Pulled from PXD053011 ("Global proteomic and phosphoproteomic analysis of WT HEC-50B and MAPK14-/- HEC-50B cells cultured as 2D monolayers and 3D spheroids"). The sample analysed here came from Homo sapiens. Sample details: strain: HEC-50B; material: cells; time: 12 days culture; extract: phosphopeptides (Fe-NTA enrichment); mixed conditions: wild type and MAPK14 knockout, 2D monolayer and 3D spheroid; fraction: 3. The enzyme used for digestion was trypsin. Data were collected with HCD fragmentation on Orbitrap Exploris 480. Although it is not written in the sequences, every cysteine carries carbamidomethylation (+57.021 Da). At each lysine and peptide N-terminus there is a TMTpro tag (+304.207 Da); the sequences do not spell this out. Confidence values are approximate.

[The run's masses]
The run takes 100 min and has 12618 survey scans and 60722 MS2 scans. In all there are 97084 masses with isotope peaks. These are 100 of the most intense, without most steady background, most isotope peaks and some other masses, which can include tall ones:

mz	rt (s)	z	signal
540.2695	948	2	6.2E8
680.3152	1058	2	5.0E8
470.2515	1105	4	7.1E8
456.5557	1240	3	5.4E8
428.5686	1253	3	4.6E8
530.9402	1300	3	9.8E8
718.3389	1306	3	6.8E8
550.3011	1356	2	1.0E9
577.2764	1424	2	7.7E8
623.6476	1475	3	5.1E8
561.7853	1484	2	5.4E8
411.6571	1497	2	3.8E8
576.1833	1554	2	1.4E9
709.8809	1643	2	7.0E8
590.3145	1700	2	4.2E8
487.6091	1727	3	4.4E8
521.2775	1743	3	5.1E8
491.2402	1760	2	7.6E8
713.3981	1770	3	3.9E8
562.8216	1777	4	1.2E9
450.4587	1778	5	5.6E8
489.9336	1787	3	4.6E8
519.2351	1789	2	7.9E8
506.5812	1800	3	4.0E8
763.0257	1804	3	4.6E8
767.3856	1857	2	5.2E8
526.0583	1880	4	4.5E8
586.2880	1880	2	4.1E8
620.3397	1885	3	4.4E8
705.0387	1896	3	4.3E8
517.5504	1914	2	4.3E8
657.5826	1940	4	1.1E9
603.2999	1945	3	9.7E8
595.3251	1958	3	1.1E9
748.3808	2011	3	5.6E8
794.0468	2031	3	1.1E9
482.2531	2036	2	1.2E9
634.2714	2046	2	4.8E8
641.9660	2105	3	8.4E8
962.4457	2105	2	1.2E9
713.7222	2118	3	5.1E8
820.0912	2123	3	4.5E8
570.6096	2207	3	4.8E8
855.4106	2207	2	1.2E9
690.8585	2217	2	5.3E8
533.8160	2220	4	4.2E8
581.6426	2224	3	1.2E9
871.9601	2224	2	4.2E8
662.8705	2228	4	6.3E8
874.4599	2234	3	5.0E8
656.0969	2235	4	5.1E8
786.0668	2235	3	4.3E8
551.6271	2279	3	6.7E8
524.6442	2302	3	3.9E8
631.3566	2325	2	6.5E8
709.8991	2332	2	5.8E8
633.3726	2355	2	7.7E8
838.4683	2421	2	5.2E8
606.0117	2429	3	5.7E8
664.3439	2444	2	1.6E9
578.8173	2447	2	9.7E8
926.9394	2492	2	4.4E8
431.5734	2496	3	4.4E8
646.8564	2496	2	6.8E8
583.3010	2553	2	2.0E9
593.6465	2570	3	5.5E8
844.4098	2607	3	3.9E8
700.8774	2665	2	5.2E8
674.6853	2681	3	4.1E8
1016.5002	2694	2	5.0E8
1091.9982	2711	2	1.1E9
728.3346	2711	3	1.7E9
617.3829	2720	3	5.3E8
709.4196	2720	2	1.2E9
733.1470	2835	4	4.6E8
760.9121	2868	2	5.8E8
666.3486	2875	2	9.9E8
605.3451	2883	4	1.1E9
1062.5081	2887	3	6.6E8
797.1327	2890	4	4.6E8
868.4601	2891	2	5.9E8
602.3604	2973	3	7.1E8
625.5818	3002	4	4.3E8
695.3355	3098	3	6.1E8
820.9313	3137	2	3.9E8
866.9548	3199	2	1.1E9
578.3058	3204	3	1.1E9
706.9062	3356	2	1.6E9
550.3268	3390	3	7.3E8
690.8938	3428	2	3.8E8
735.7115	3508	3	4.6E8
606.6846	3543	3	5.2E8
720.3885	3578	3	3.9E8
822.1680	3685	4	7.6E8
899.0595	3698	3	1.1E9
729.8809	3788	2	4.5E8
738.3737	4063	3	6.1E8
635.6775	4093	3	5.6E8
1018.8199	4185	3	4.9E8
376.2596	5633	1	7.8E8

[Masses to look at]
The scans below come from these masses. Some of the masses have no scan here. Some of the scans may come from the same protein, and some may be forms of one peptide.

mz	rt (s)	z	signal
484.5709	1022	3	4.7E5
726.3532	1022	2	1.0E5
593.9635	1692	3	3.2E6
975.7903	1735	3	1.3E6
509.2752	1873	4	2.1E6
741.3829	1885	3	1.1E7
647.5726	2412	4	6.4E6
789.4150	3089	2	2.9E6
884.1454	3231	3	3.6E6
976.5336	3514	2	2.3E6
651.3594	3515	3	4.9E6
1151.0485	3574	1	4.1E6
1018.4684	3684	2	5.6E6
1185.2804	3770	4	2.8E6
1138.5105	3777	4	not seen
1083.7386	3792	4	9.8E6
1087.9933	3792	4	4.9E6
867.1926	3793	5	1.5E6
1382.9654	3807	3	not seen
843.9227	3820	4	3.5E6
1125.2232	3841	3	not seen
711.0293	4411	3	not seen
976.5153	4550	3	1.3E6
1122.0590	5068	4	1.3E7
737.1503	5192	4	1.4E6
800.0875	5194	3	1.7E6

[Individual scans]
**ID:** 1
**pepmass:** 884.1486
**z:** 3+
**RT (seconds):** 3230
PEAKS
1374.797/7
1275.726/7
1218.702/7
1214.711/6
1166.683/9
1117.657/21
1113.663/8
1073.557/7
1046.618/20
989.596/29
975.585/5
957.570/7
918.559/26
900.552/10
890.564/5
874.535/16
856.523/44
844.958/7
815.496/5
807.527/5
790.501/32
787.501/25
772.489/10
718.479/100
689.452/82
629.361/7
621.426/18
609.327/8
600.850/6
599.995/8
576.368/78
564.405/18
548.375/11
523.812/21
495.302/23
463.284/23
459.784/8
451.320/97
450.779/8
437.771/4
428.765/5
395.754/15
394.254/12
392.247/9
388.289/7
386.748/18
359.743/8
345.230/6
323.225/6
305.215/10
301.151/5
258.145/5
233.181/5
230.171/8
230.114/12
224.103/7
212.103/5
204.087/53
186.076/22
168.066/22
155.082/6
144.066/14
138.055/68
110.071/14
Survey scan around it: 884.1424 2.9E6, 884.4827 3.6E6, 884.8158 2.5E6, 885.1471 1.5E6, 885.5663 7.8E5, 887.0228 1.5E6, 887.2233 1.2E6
Sequence: MLALALAESAQQAS[Phospho]TQSLK via the M+1 peak
Reliability: 10%
Could also be: MLALALAESAQQASTQS[Phospho]LK via the M+1 peak - 10%; MLALALAESAQQAST[Phospho]QSLK via the M+1 peak - 5%; other - 75%
Too few site-determining ions to place the modification firmly.
Protein: Rho GTPase-activating protein 32 (ARHGAP32, A7KAX9), if the peptide is right
Identified fragments (first sequence): cleaved tag (305.215); y1 (451.320); y2 (564.405); b8 (1117.657); b10 (1275.726)

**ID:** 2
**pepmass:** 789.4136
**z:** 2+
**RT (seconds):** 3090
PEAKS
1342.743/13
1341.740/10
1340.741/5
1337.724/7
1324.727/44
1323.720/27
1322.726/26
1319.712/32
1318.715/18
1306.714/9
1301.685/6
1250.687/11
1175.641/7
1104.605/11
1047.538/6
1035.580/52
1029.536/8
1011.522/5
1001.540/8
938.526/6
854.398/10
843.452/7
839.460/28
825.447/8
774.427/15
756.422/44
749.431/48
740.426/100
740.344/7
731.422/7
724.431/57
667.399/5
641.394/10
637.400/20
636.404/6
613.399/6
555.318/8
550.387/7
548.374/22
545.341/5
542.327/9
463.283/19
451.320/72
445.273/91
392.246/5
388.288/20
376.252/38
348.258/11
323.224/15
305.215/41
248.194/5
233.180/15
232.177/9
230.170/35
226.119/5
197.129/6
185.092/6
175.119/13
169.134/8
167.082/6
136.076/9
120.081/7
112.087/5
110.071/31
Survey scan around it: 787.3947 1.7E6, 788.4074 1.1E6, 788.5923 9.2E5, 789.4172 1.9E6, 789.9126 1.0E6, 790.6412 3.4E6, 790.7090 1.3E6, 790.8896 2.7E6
Sequence: AS[Phospho]PVDSWK
Reliability: 99%
Protein: M-phase phosphoprotein 9 (MPHOSPH9, Q99550)
Identified fragments: internal-PV-CO (169.134); internal-PV (197.129); cleaved tag (305.215); a1 (348.258); b1 (376.252); b2-H3PO4 (445.273); y1 (451.320); b3-H3PO4 (542.327); y2 (637.400); b4-H3PO4 (641.394); y3 (724.431); prec-H3PO4²⁺ (740.426); b5-H3PO4 (756.422); y4 (839.460); b6-H3PO4 (843.452); b5 (854.398); y5 (938.526); b7-H3PO4 (1029.536); y6 (1035.580); y7-H3PO4 (1104.605)

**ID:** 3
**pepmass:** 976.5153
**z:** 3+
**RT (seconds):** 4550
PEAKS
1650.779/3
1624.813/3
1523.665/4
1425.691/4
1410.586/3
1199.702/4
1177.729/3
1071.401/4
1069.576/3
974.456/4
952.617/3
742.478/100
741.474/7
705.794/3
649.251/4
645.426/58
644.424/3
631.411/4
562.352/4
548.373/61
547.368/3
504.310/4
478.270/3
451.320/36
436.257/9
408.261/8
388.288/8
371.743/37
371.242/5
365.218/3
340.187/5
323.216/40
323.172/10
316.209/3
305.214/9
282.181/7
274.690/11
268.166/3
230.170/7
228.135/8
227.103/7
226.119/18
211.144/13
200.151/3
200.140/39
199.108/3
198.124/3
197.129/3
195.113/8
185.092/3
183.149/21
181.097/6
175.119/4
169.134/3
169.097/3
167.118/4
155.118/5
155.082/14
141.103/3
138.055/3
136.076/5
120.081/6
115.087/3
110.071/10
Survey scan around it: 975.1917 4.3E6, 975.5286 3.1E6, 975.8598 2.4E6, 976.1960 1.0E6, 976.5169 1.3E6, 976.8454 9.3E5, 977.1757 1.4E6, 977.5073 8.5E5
Sequence: not identified

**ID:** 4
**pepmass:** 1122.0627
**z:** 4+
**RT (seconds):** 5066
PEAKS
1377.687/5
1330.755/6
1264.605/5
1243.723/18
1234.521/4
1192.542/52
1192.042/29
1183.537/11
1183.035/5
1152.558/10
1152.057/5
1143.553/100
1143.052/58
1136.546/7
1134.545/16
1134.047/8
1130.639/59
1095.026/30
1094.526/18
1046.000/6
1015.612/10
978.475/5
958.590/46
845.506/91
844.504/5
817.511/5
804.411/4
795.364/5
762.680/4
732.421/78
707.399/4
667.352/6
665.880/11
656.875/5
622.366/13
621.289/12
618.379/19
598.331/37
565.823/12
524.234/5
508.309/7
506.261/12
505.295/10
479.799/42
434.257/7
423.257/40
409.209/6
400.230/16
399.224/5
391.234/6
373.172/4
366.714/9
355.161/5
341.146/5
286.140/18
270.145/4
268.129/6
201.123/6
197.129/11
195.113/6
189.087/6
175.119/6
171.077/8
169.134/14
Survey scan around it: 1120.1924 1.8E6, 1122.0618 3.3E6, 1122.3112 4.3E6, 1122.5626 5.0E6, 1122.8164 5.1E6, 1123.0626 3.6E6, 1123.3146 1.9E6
Sequence: EALNIIGDISTSTVSTPVPPPVDDTWLQSASSHS[Phospho]PTPQR
Reliability: 98%
Protein: Dynamin-2 (DNM2, P50570)
Identified fragments: internal-PV-CO (169.134); internal-ST-H2O (171.077); y1 (175.119); internal-ST (189.087); internal-PP (195.113); internal-PV (197.129); internal-IS (201.123); internal-IGD (286.140); internal-GDIS (373.172); internal-PVPP (391.234); internal-IIGD (399.224); y3 (400.230); internal-PPVD (409.209); b1 (434.257); b2 (505.295); internal-PPPVD (506.261); internal-PPVDD (524.234); y5 (598.331); b3 (618.379); internal-PPPVDD (621.289); y6-H3PO4 (667.352); b4 (732.421); y20³⁺ (762.680); y7-H3PO4 (804.411); a5 (817.511); b5 (845.506); b6 (958.590); y9-H3PO4 (978.475); b7 (1015.612); y19-H3PO4²⁺ (1046.000); y20-H3PO4²⁺ (1094.526); y20-H3PO4²⁺ 13C (1095.026); b8 (1130.639); y11-H3PO4 (1136.546); y21-H3PO4²⁺ (1143.052); y21-H3PO4²⁺ 13C (1143.553); y21-H2O²⁺ (1183.035); y21-NH3²⁺ (1183.537); y21²⁺ (1192.042); y21²⁺ 13C (1192.542); y11 (1234.521); b9 (1243.723); y12-H3PO4 (1264.605); b10 (1330.755); y13-H3PO4 (1377.687)

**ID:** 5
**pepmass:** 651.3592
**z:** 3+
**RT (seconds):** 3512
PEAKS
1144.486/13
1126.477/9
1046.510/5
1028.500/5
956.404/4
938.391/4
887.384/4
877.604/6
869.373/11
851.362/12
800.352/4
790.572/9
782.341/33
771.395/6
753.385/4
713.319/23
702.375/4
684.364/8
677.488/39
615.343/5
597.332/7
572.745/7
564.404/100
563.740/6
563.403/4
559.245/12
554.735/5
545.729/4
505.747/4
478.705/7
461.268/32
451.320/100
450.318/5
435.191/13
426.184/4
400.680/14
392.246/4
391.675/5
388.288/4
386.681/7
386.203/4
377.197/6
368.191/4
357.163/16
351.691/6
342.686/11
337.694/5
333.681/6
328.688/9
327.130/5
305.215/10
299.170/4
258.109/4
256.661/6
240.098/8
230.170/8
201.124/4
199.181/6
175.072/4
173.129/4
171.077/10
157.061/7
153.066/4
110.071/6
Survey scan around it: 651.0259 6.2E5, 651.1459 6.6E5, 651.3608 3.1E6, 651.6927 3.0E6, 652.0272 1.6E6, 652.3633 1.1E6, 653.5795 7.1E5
Sequence: SS[Phospho]PGSSSTSLLIK
Reliability: 98%
Protein: M-phase phosphoprotein 9 (MPHOSPH9, Q99550)
Identified fragments: internal-SS-H2O (157.061); internal-SL-CO (173.129); internal-SS (175.072); internal-SL (201.124); cleaved tag (305.215); b1 (392.246); y1 (451.320); b2-H3PO4 (461.268); b2 (559.245); y2 (564.404); b4-H3PO4 (615.343); y3 (677.488); b5-H3PO4 (702.375); b4 (713.319); b5-H2O (782.341); y4 (790.572); b5 (800.352); b6-H2O (869.373); y5 (877.604); b6 (887.384); b7-H2O (956.404); b9-H2O (1144.486)

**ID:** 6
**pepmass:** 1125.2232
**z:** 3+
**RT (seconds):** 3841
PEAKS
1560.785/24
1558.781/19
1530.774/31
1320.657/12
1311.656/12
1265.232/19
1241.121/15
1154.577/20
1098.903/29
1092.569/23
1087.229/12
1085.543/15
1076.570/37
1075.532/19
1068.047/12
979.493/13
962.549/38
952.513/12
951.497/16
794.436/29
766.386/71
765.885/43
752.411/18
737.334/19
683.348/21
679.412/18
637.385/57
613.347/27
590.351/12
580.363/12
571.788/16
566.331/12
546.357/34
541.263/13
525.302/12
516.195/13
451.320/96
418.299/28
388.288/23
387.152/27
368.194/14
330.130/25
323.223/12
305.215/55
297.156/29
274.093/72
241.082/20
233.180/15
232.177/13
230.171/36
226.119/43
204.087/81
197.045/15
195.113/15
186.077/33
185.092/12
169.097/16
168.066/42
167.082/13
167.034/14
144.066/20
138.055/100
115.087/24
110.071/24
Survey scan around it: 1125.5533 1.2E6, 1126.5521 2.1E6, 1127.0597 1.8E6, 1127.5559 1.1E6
Sequence: FNIDGNNERPS[Phospho]PPPNVDYPLDGEK via the M+1 peak
Reliability: 90%
Protein: Actin-related protein 10 (ACTR10, Q9NZ32)
Identified fragments: cleaved tag (305.215); y4-NH3²⁺ (368.194); y1 (451.320); b2 (566.331); y2 (580.363); y3 (637.385); b3 (679.412); y4 (752.411); b11-H3PO4²⁺ (765.885); b11-H3PO4²⁺ 13C (766.386); b4 (794.436); y6 (962.549); b17-H3PO4²⁺ (1075.532); y20-H3PO4²⁺ (1241.121); b11-H3PO4 (1530.774)

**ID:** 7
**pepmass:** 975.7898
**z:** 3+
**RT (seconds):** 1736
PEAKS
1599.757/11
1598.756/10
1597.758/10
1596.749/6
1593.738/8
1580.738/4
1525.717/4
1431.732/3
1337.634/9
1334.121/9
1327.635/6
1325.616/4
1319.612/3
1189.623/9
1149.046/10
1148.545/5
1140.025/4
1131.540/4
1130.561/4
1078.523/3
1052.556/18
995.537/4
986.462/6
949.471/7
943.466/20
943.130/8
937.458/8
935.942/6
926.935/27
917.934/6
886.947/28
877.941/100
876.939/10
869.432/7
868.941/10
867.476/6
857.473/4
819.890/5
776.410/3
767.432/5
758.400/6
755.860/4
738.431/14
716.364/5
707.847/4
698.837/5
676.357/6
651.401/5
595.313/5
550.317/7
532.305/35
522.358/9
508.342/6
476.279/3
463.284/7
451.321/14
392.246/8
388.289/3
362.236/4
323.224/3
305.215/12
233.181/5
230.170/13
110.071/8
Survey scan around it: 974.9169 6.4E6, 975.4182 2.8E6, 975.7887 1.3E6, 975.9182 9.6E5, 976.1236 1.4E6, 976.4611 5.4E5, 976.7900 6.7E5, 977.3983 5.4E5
Sequence: SAS[Phospho]PEVSEGHENQHGQESEAK
Reliability: 90%
Could also be: SASPEVS[Phospho]EGHENQHGQESEAK - 5%
Too few site-determining ions to place the modification firmly.
Protein: Ribonuclease H1 (RNASEH1, O60930)
Identified fragments (first sequence): imm. H (110.071); cleaved tag (305.215); b1 (392.246); y1 (451.321); b2 (463.284); y2 (522.358); b3-H3PO4 (532.305); y8²⁺ (595.313); y3 (651.401); b11-H3PO4²⁺ (698.837); y10-NH3²⁺ (707.847); y10²⁺ (716.364); y4 (738.431); b12-H3PO4²⁺ (755.860); b5-H3PO4 (758.400); b13-H3PO4²⁺ (819.890); b6-H3PO4 (857.473); y5 (867.476); prec-H3PO4³⁺ (943.130); prec-H3PO4³⁺ 13C (943.466); y6 (995.537); y7 (1052.556); b9-H3PO4 (1130.561); y18-NH3²⁺ (1140.025); y18²⁺ (1148.545); y18²⁺ 13C (1149.046); y8 (1189.623); y10 (1431.732)

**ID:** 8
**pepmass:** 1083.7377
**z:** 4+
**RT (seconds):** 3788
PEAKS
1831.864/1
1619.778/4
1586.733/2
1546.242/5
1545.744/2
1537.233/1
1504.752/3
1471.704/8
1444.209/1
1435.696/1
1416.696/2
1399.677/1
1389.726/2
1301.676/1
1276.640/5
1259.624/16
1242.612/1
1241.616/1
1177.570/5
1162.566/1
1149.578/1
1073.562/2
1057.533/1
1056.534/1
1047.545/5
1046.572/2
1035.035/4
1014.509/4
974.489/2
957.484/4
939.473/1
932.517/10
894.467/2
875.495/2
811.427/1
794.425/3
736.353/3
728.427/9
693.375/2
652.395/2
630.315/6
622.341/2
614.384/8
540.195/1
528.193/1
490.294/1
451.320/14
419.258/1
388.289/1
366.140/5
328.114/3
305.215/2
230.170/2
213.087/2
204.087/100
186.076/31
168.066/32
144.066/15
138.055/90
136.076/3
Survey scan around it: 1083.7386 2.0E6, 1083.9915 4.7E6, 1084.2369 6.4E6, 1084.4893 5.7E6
Sequence: NATYGYVLDDPDPDDGFNYK, glycosylated (about 1445 Da of glycan, composition uncertain)
Reliability: 90%
Protein: Calumenin (CALU, O43852)
Identified fragments: imm. Y (136.076); ox HexNAc fragment (138.055); ox HexNAc fragment (144.066); ox HexNAc-2H2O (168.066); ox HexNAc-H2O (186.076); ox HexNAc (204.087); internal-DP (213.087); cleaved tag (305.215); internal-DDP (328.114); ox HexHexNAc (366.140); b1 (419.258); y1 (451.320); b2 (490.294); ox Hex2HexNAc (528.193); internal-PDPDD (540.195); y2 (614.384); y8²⁺ (630.315); y3 (728.427); y10²⁺ (736.353); b5 (811.427); y4 (875.495); y5 (932.517); b6 (974.489); y6 (1047.545); b7-NH3 (1056.534); b7 (1073.562); y7 (1162.566); y8-H2O (1241.616); y8-H2O 13C (1242.612); y8 (1259.624); b9 (1301.676); b10-NH3 (1399.677); b10 (1416.696); Y0²⁺ (1444.209); y10 (1471.704); Y1²⁺ (1545.744); Y1²⁺ 13C (1546.242); y11 (1586.733)

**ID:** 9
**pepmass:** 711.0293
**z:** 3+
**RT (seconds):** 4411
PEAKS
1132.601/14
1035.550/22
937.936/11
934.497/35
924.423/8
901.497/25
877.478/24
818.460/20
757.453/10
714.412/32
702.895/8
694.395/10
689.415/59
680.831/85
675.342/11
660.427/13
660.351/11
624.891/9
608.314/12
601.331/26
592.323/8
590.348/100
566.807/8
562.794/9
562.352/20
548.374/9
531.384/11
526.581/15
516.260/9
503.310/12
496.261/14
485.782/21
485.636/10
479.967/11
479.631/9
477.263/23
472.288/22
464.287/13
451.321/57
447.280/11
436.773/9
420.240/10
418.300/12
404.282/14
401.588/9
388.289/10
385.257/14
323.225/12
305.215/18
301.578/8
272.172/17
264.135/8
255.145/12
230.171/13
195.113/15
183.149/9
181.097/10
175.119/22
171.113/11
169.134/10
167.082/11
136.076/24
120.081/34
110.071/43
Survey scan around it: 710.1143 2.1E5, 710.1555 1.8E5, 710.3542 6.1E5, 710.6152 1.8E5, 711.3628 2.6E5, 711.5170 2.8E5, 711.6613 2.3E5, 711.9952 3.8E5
Sequence: DGLVET[Phospho]PTGYIESLPR
Reliability: 99%
Protein: Nucleosome assembly protein 1-like 1 (NAP1L1, P55209)
Identified fragments: imm. Y (136.076); internal-GL (171.113); y1 (175.119); y2-NH3 (255.145); y2 (272.172); cleaved tag (305.215); y3 (385.257); b1 (420.240); y4 (472.288); b2 (477.263); a3 (562.352); y10²⁺ (566.807); b3 (590.348); y5 (601.331); b4 (689.415); y6 (714.412); b5 (818.460); y7 (877.478); b6-H3PO4 (901.497); y8 (934.497); y9 (1035.550); y10 (1132.601)

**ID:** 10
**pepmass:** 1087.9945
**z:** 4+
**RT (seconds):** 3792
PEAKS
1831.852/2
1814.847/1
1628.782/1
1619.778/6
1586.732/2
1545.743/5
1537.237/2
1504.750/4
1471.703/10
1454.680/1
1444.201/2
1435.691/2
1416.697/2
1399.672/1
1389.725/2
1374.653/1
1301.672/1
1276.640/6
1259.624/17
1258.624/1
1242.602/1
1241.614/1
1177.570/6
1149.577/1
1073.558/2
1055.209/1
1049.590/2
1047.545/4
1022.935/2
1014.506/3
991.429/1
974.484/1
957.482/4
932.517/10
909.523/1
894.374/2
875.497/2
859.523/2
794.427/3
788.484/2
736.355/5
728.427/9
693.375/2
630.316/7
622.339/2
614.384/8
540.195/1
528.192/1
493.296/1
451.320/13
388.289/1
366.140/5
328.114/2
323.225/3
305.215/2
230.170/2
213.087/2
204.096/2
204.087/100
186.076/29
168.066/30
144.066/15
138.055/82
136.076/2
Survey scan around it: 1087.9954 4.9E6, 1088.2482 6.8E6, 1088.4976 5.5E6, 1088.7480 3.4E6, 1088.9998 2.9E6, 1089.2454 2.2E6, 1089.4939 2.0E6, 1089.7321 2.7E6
Sequence: NATYGYVLDDPDPDDGFNYK carrying about 1461 Da of N-glycan of unsettled composition, taking the precursor as the M+1 isotope peak
Reliability: 90%
Protein: Calumenin (CALU, O43852)
Identified fragments: imm. Y (136.076); ox HexNAc fragment (138.055); ox HexNAc fragment (144.066); ox HexNAc-2H2O (168.066); ox HexNAc-H2O (186.076); ox HexNAc (204.087); internal-DP (213.087); cleaved tag (305.215); internal-DDP (328.114); ox HexHexNAc (366.140); y1 (451.320); ox Hex2HexNAc (528.192); internal-PDPDD (540.195); y2 (614.384); y8²⁺ (630.316); y3 (728.427); y10²⁺ (736.355); y4 (875.497); y5 (932.517); b6 (974.484); y6 (1047.545); b7 (1073.558); y8-H2O (1241.614); y8-NH3 (1242.602); y8 (1259.624); b9 (1301.672); y9 (1374.653); b10-NH3 (1399.672); b10 (1416.697); Y0²⁺ (1444.201); y10-NH3 (1454.680); y10 (1471.703); Y1²⁺ (1545.743); y11 (1586.732); b12 (1628.782); y13 (1814.847)

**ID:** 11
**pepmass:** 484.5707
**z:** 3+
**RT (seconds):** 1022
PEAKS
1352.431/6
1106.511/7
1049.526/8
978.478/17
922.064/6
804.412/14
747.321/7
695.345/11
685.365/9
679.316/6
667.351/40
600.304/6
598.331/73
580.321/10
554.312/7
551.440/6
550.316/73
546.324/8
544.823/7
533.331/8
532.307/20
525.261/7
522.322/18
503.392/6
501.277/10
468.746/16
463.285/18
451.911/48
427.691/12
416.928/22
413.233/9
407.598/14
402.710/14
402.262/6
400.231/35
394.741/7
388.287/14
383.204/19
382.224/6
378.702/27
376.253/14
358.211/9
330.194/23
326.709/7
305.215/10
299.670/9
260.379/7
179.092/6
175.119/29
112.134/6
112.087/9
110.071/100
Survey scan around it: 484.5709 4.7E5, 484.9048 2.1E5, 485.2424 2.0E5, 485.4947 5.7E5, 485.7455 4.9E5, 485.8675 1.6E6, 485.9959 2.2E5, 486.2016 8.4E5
Relative to scan 4, the neutral mass is about 3033.53 Da lighter. Recurring here: scan 4's y1, y3 and y5.
Sequence: ASSHS[Phospho]PTPQR
Reliability: 99%
Protein: Dynamin-2 (DNM2, P50570)
Identified fragments: imm. H (110.071); imm. R-NH3 (112.087); y1 (175.119); y5²⁺ (299.670); cleaved tag (305.215); b1 (376.253); b5-H3PO4²⁺ (378.702); y3-NH3 (383.204); y3 (400.231); y7-H3PO4²⁺ (402.710); b5²⁺ (427.691); prec-H3PO4³⁺ (451.911); b2 (463.285); y4 (501.277); a3 (522.322); b3-H2O (532.307); b3 (550.316); y5-H2O (580.321); y5 (598.331); y6-H3PO4 (667.351); y6-H2O (747.321); y7-H3PO4 (804.412); y9-H3PO4 (978.478)

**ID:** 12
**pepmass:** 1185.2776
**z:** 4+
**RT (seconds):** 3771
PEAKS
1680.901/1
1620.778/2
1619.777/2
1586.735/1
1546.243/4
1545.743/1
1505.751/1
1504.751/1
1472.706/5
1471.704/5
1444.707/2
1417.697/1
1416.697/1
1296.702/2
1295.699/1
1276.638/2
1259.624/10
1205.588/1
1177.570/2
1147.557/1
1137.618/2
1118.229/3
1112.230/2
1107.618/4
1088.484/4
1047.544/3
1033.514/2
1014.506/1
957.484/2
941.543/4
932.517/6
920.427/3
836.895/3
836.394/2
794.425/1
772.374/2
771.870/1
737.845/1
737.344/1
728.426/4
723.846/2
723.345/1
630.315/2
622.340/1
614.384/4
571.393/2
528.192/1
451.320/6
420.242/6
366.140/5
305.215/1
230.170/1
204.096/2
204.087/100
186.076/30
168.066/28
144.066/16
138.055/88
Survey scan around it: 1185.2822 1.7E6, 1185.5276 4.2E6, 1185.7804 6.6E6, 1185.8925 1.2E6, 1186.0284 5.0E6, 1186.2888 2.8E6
Sequence: not identified

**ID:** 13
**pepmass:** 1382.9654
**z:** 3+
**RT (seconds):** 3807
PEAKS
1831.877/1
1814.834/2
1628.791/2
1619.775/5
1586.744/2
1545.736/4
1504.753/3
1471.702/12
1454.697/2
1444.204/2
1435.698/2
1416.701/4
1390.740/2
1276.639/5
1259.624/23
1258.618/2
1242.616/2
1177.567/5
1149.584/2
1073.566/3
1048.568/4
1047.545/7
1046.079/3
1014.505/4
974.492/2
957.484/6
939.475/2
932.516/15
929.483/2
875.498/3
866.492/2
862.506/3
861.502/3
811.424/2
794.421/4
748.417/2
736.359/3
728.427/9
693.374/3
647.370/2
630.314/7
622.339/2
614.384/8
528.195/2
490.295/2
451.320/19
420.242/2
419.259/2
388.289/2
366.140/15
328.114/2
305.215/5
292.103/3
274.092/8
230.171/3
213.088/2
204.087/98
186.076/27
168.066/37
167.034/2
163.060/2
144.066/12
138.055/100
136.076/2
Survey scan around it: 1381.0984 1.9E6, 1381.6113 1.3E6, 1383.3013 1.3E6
Sequence: NATYGYVLDDPDPDDGFNYK carrying about 1257 Da of N-glycan of unsettled composition, taking the precursor as the M+2 isotope peak
Reliability: 90%
Protein: Calumenin (CALU, O43852)
Identified fragments: imm. Y (136.076); ox HexNAc fragment (138.055); ox HexNAc fragment (144.066); ox HexNAc-2H2O (168.066); ox HexNAc-H2O (186.076); ox HexNAc (204.087); internal-DP (213.088); cleaved tag (305.215); internal-DDP (328.114); ox HexHexNAc (366.140); b1 (419.259); y1 (451.320); b2 (490.295); ox Hex2HexNAc (528.195); y2 (614.384); y8²⁺ (630.314); y3 (728.427); y10²⁺ (736.359); b5 (811.424); y4 (875.498); y5 (932.516); b6 (974.492); y6 (1047.545); b7 (1073.566); y8 (1259.624); b10 (1416.701); Y0²⁺ (1444.204); y10 (1471.702); Y1²⁺ (1545.736); y11 (1586.744); b12 (1628.791); y13 (1814.834)

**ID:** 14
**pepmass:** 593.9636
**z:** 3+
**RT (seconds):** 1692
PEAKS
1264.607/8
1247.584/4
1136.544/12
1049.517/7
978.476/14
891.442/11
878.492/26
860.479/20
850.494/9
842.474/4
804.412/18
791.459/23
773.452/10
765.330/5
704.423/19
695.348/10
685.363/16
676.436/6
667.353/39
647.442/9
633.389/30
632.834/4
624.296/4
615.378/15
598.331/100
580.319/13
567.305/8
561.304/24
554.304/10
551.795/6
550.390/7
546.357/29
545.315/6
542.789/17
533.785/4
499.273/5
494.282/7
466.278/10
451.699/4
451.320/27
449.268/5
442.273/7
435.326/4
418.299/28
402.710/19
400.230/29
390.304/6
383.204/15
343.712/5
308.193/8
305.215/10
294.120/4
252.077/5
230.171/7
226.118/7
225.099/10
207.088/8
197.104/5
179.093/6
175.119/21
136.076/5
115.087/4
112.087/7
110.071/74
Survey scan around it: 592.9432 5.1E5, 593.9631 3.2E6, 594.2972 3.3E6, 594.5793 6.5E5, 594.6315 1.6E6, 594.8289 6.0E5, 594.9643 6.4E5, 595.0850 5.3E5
Relative to scan 11, the neutral mass is about 328.18 Da heavier. Shared peaks include that scan's y1, y3 and y5. Shifted by that mass: that scan's b1 to 704.423 (b4 here), b2 to 791.459 (b5 here), b3 to 878.492 (b6 here).
Sequence: LQSASSHS[Phospho]PTPQR
Reliability: 98%
Protein: Dynamin-2 (DNM2, P50570)
Identified fragments: imm. H (110.071); imm. R-NH3 (112.087); y1 (175.119); internal-SH-CO (197.104); internal-SH-H2O (207.088); internal-SH (225.099); internal-PQ (226.118); cleaved tag (305.215); y3-NH3 (383.204); a1 (390.304); y3 (400.230); y7-H3PO4²⁺ (402.710); b1 (418.299); y7²⁺ (451.699); b7-H2O²⁺ (499.273); b8-H3PO4²⁺ (542.789); b2 (546.357); prec-H3PO4³⁺ (561.304); y5-H2O (580.319); y5 (598.331); b3-H2O (615.378); b3 (633.389); y6-H3PO4 (667.353); a4 (676.436); b4 (704.423); y6 (765.330); b5-H2O (773.452); b5 (791.459); y7-H3PO4 (804.412); a6 (850.494); b6-H2O (860.479); b6 (878.492); y8-H3PO4 (891.442); y9-H3PO4 (978.476); y10-H3PO4 (1049.517); y11-H3PO4 (1136.544); y12-H3PO4 (1264.607)

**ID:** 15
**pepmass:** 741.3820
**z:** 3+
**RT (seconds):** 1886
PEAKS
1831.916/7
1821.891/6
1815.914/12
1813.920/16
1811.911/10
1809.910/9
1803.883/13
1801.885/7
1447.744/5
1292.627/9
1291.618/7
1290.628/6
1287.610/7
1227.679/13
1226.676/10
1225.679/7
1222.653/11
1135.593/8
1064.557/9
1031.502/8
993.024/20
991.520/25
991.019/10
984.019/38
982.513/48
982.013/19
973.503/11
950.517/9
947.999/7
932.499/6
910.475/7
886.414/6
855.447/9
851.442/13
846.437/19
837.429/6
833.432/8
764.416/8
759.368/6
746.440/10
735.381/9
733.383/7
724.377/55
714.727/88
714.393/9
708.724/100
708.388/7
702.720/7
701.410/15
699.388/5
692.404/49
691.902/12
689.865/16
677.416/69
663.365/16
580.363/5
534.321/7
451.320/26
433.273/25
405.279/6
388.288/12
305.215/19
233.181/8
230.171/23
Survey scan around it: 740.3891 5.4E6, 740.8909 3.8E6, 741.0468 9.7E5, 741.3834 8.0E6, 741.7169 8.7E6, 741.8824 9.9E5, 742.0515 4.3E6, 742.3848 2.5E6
Sequence: QTETSVNASRS[Phospho]PEK
Reliability: 99%
Protein: M-phase phosphoprotein 9 (MPHOSPH9, Q99550)
Identified fragments: cleaved tag (305.215); a1 (405.279); b1 (433.273); y1 (451.320); b2 (534.321); y2 (580.363); b3 (663.365); y3 (677.416); b10²⁺ (689.865); prec-H3PO4³⁺ (708.724); b11-H3PO4²⁺ (724.377); prec-H2O³⁺ (735.381); y4-H3PO4 (746.440); b4 (764.416); b5-H2O (833.432); b13-H3PO4²⁺ (837.429); b5 (851.442); b13²⁺ (886.414); b6-H2O (932.499); b6 (950.517); y5-H2O (982.513); b7 (1064.557); b8 (1135.593); b11-H3PO4 (1447.744)

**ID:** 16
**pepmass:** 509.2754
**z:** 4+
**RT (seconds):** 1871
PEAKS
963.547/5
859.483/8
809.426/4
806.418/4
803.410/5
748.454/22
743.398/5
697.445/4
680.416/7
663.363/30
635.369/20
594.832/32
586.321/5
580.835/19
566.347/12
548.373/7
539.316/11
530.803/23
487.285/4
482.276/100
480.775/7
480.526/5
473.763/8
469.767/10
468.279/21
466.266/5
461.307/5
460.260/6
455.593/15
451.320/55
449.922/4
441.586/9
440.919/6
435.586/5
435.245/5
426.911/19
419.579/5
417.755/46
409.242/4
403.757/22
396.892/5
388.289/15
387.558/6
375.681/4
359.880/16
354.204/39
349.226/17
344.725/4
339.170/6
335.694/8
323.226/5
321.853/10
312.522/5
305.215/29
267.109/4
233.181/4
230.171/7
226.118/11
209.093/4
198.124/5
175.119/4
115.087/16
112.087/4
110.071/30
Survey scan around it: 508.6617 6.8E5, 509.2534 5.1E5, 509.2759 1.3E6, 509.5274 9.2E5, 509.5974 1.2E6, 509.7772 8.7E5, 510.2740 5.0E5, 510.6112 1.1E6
Sequence: RVHHEPQLS[Phospho]DK
Reliability: 99%
Protein: Calumenin (CALU, O43852)
Identified fragments: imm. H (110.071); imm. R-NH3 (112.087); internal-PQ-CO (198.124); internal-PQ (226.118); internal-HE (267.109); cleaved tag (305.215); b5³⁺ (321.853); b3²⁺ (349.226); b6³⁺ (354.204); b7³⁺ (396.892); b4-NH3²⁺ (409.242); b4²⁺ (417.755); y1 (451.320); b5-NH3²⁺ (473.763); b5²⁺ (482.276); y6-H3PO4²⁺ (487.285); b6²⁺ (530.803); y2 (566.347); b7-NH3²⁺ (586.321); b7²⁺ (594.832); y3-H3PO4 (635.369); b3-NH3 (680.416); b3 (697.445); b10-H3PO4²⁺ (743.398); y4-H3PO4 (748.454); b5 (963.547)

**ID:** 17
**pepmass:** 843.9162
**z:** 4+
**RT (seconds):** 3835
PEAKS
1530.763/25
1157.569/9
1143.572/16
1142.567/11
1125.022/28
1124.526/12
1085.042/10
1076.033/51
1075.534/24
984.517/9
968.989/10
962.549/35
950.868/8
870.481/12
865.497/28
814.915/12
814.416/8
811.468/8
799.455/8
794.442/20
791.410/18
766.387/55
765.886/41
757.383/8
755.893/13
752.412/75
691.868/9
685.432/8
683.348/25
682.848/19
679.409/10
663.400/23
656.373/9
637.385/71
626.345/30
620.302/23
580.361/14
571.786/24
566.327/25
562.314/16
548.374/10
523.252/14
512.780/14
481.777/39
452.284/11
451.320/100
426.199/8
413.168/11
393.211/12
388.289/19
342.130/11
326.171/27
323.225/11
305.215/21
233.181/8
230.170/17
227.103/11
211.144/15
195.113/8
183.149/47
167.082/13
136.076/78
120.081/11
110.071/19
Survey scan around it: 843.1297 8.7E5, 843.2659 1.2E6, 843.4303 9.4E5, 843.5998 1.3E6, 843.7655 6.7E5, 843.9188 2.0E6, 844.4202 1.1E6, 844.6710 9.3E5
Sequence: FNIDGNNERPS[Phospho]PPPNVDYPLDGEK
Reliability: 99%
Protein: Actin-related protein 10 (ACTR10, Q9NZ32)
Identified fragments: imm. F (120.081); imm. Y (136.076); internal-PL-CO (183.149); internal-PP (195.113); internal-PL (211.144); cleaved tag (305.215); internal-PLD (326.171); internal-PNVD (426.199); y1 (451.320); b1 (452.284); y6²⁺ (481.777); internal-PPNVD (523.252); b2 (566.327); y2 (580.361); internal-PPPNVD (620.302); y3 (637.385); b3 (679.409); b9²⁺ (682.848); b9²⁺ 13C (683.348); y4 (752.412); b11-H3PO4²⁺ (765.886); b11-H3PO4²⁺ 13C (766.387); b4 (794.442); b12-H3PO4²⁺ (814.416); b12-H3PO4²⁺ 13C (814.915); y5 (865.497); y6 (962.549); b17-H3PO4²⁺ (1075.534); b17-H3PO4²⁺ 13C (1076.033); b17²⁺ (1124.526); b17²⁺ 13C (1125.022); b11-H3PO4 (1530.763)

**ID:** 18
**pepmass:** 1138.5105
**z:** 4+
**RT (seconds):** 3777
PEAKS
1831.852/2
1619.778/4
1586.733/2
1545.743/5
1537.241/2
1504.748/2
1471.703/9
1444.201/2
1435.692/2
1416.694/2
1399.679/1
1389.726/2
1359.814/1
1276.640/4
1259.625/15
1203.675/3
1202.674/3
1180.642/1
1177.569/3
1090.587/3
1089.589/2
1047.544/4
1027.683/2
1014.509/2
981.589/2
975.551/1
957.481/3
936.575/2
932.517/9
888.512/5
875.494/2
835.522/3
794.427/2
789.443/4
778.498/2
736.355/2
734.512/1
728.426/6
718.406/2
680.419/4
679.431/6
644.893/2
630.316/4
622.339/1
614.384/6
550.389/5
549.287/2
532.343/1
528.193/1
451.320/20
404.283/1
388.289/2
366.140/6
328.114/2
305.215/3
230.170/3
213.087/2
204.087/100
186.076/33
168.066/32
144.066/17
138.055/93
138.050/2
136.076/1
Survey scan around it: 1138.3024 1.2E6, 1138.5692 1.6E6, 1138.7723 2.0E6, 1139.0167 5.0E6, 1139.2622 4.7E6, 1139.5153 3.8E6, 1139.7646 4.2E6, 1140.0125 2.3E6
Sequence: N[Glycan:HexNAc5Hex4]ATYGYVLDDPDPDDGFNYK
Reliability: 90%
Protein: Calumenin (CALU, O43852)
Identified fragments: imm. Y (136.076); ox HexNAc fragment (138.055); ox HexNAc fragment (144.066); ox HexNAc-2H2O (168.066); ox HexNAc-H2O (186.076); ox HexNAc (204.087); internal-DP (213.087); cleaved tag (305.215); internal-DDP (328.114); ox HexHexNAc (366.140); y1 (451.320); ox Hex2HexNAc (528.193); y2 (614.384); y8²⁺ (630.316); y3 (728.426); y10²⁺ (736.355); y4 (875.494); y5 (932.517); y6 (1047.544); y8 (1259.625); b10-NH3 (1399.679); b10 (1416.694); Y0²⁺ (1444.201); y10 (1471.703); Y1²⁺ (1545.743); y11 (1586.733)

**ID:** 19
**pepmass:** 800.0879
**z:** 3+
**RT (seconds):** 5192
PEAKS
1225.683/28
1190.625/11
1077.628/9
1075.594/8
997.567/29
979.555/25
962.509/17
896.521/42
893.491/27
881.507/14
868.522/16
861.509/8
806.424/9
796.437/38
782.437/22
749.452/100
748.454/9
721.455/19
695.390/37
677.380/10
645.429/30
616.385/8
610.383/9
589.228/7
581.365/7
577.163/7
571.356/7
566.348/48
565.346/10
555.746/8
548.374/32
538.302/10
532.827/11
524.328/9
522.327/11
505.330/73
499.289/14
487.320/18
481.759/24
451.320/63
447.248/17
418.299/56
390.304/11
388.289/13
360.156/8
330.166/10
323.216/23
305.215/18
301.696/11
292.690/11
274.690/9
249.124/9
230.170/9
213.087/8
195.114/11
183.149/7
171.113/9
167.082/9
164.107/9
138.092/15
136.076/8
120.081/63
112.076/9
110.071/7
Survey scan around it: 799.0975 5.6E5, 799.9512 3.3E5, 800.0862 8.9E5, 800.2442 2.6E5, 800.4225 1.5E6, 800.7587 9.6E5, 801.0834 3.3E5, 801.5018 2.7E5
Sequence: LSPFFTLDLS[Phospho]PTEDK
Reliability: 99%
Protein: Rho GTPase-activating protein 32 (ARHGAP32, A7KAX9)
Identified fragments: imm. F (120.081); internal-FT (249.124); cleaved tag (305.215); internal-TLD (330.166); a1 (390.304); b1 (418.299); y5²⁺ (447.248); y1 (451.320); y6-H3PO4²⁺ (481.759); b2-H2O (487.320); b2 (505.330); y7-H3PO4²⁺ (538.302); y2 (566.348); y3-H2O (677.380); y3 (695.390); a4 (721.455); b4 (749.452); y4 (796.437); a5 (868.522); y5 (893.491); b5 (896.521); y6-H3PO4 (962.509); b6-H2O (979.555); b6 (997.567); y7-H3PO4 (1075.594); y8-H3PO4 (1190.625); b8 (1225.683)

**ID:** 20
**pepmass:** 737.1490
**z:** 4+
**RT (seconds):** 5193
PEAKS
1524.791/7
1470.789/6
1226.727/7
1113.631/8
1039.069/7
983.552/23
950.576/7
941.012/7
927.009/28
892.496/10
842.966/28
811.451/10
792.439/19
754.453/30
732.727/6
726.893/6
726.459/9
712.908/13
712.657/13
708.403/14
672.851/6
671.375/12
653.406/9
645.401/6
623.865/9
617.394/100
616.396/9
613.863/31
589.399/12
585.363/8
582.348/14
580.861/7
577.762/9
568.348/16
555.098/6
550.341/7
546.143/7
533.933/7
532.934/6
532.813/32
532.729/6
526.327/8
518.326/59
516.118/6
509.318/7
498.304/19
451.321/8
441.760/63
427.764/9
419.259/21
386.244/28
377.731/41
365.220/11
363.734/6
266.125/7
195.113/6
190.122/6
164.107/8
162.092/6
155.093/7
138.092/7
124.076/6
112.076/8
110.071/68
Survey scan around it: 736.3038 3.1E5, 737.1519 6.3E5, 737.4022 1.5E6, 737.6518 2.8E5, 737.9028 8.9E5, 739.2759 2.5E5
Sequence: NVVHQLS[Phospho]VTLEDLYNGATRK
Reliability: 99%
Protein: DnaJ homolog subfamily A member 1 (DNAJA1, P31689)
Identified fragments: imm. H (110.071); internal-HQ (266.125); b4²⁺ (377.731); b1 (419.259); b5²⁺ (441.760); y1 (451.321); b6²⁺ (498.304); b2 (518.326); b7-H3PO4²⁺ (532.813); b8-H3PO4²⁺ (582.348); a3 (589.399); y8²⁺ (613.863); b3 (617.394); y9²⁺ (671.375); b9-H2O²⁺ (672.851); prec-H3PO4⁴⁺ (712.657); prec-H3PO4⁴⁺ 13C (712.908); a4 (726.459); y10-H2O²⁺ (726.893); b4 (754.453); y11²⁺ (792.439); b12-H3PO4²⁺ (811.451); y12²⁺ (842.966); y13²⁺ (892.496); y14-H3PO4²⁺ (927.009); y6 (950.576); y15-H3PO4²⁺ (983.552); y7 (1113.631); y8 (1226.727); y10 (1470.789)

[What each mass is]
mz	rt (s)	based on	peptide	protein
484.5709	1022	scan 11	ASSHS[Phospho]PTPQR	DNM2
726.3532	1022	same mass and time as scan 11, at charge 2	ASSHS[Phospho]PTPQR	DNM2
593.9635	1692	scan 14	LQSASSHS[Phospho]PTPQR	DNM2
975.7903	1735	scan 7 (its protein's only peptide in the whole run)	SAS[Phospho]PEVSEGHENQHGQESEAK (site uncertain)	RNASEH1 (rests on one peptide)
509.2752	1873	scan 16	RVHHEPQLS[Phospho]DK	CALU
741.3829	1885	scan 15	QTETSVNASRS[Phospho]PEK	MPHOSPH9
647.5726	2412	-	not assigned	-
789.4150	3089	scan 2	AS[Phospho]PVDSWK	MPHOSPH9
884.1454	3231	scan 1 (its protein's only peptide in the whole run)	MLALALAESAQQAS[Phospho]TQSLK via the M+1 peak (only a guess)	ARHGAP32, if the peptide is right (rests on one peptide)
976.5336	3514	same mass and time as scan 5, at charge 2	SS[Phospho]PGSSSTSLLIK	MPHOSPH9
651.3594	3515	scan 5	SS[Phospho]PGSSSTSLLIK	MPHOSPH9
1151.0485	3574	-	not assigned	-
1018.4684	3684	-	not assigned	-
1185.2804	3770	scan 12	not assigned	-
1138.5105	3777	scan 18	N[Glycan:HexNAc5Hex4]ATYGYVLDDPDPDDGFNYK	CALU
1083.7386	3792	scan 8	NATYGYVLDDPDPDDGFNYK plus an N-glycan near 1445 Da; its composition is open	CALU
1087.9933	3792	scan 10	NATYGYVLDDPDPDDGFNYK, glycosylated (about 1461 Da of glycan, composition uncertain), taking the precursor as the M+1 isotope peak	CALU
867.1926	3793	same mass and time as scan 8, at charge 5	NATYGYVLDDPDPDDGFNYK, glycosylated (about 1445 Da of glycan, composition uncertain)	CALU
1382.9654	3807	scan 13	NATYGYVLDDPDPDDGFNYK carrying about 1257 Da of N-glycan of unsettled composition, taking the precursor as the M+2 isotope peak	CALU
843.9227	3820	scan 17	FNIDGNNERPS[Phospho]PPPNVDYPLDGEK	ACTR10
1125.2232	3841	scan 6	FNIDGNNERPS[Phospho]PPPNVDYPLDGEK via the M+1 peak	ACTR10
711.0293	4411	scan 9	DGLVET[Phospho]PTGYIESLPR	NAP1L1
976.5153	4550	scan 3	not assigned	-
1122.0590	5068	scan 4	EALNIIGDISTSTVSTPVPPPVDDTWLQSASSHS[Phospho]PTPQR	DNM2
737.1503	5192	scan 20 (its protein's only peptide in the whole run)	NVVHQLS[Phospho]VTLEDLYNGATRK	DNAJA1 (rests on one peptide)
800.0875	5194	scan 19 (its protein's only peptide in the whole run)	LSPFFTLDLS[Phospho]PTEDK	ARHGAP32 (rests on one peptide)

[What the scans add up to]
- Scans 2, 5 and 15: 3 peptides of M-phase phosphoprotein 9 (MPHOSPH9, Q99550). These scans cover residues 515-522, 873-885 and 927-940 of its 1183 residues.
- Scans 4, 11 and 14: 3 peptides of Dynamin-2 (DNM2, P50570). These scans cover residues 731-769 of its 870 residues.
- Scans 8, 10, 13, 16 and 18: 2 peptides of Calumenin (CALU, O43852). These scans cover residues 27-37 and 131-150 of its 315 residues.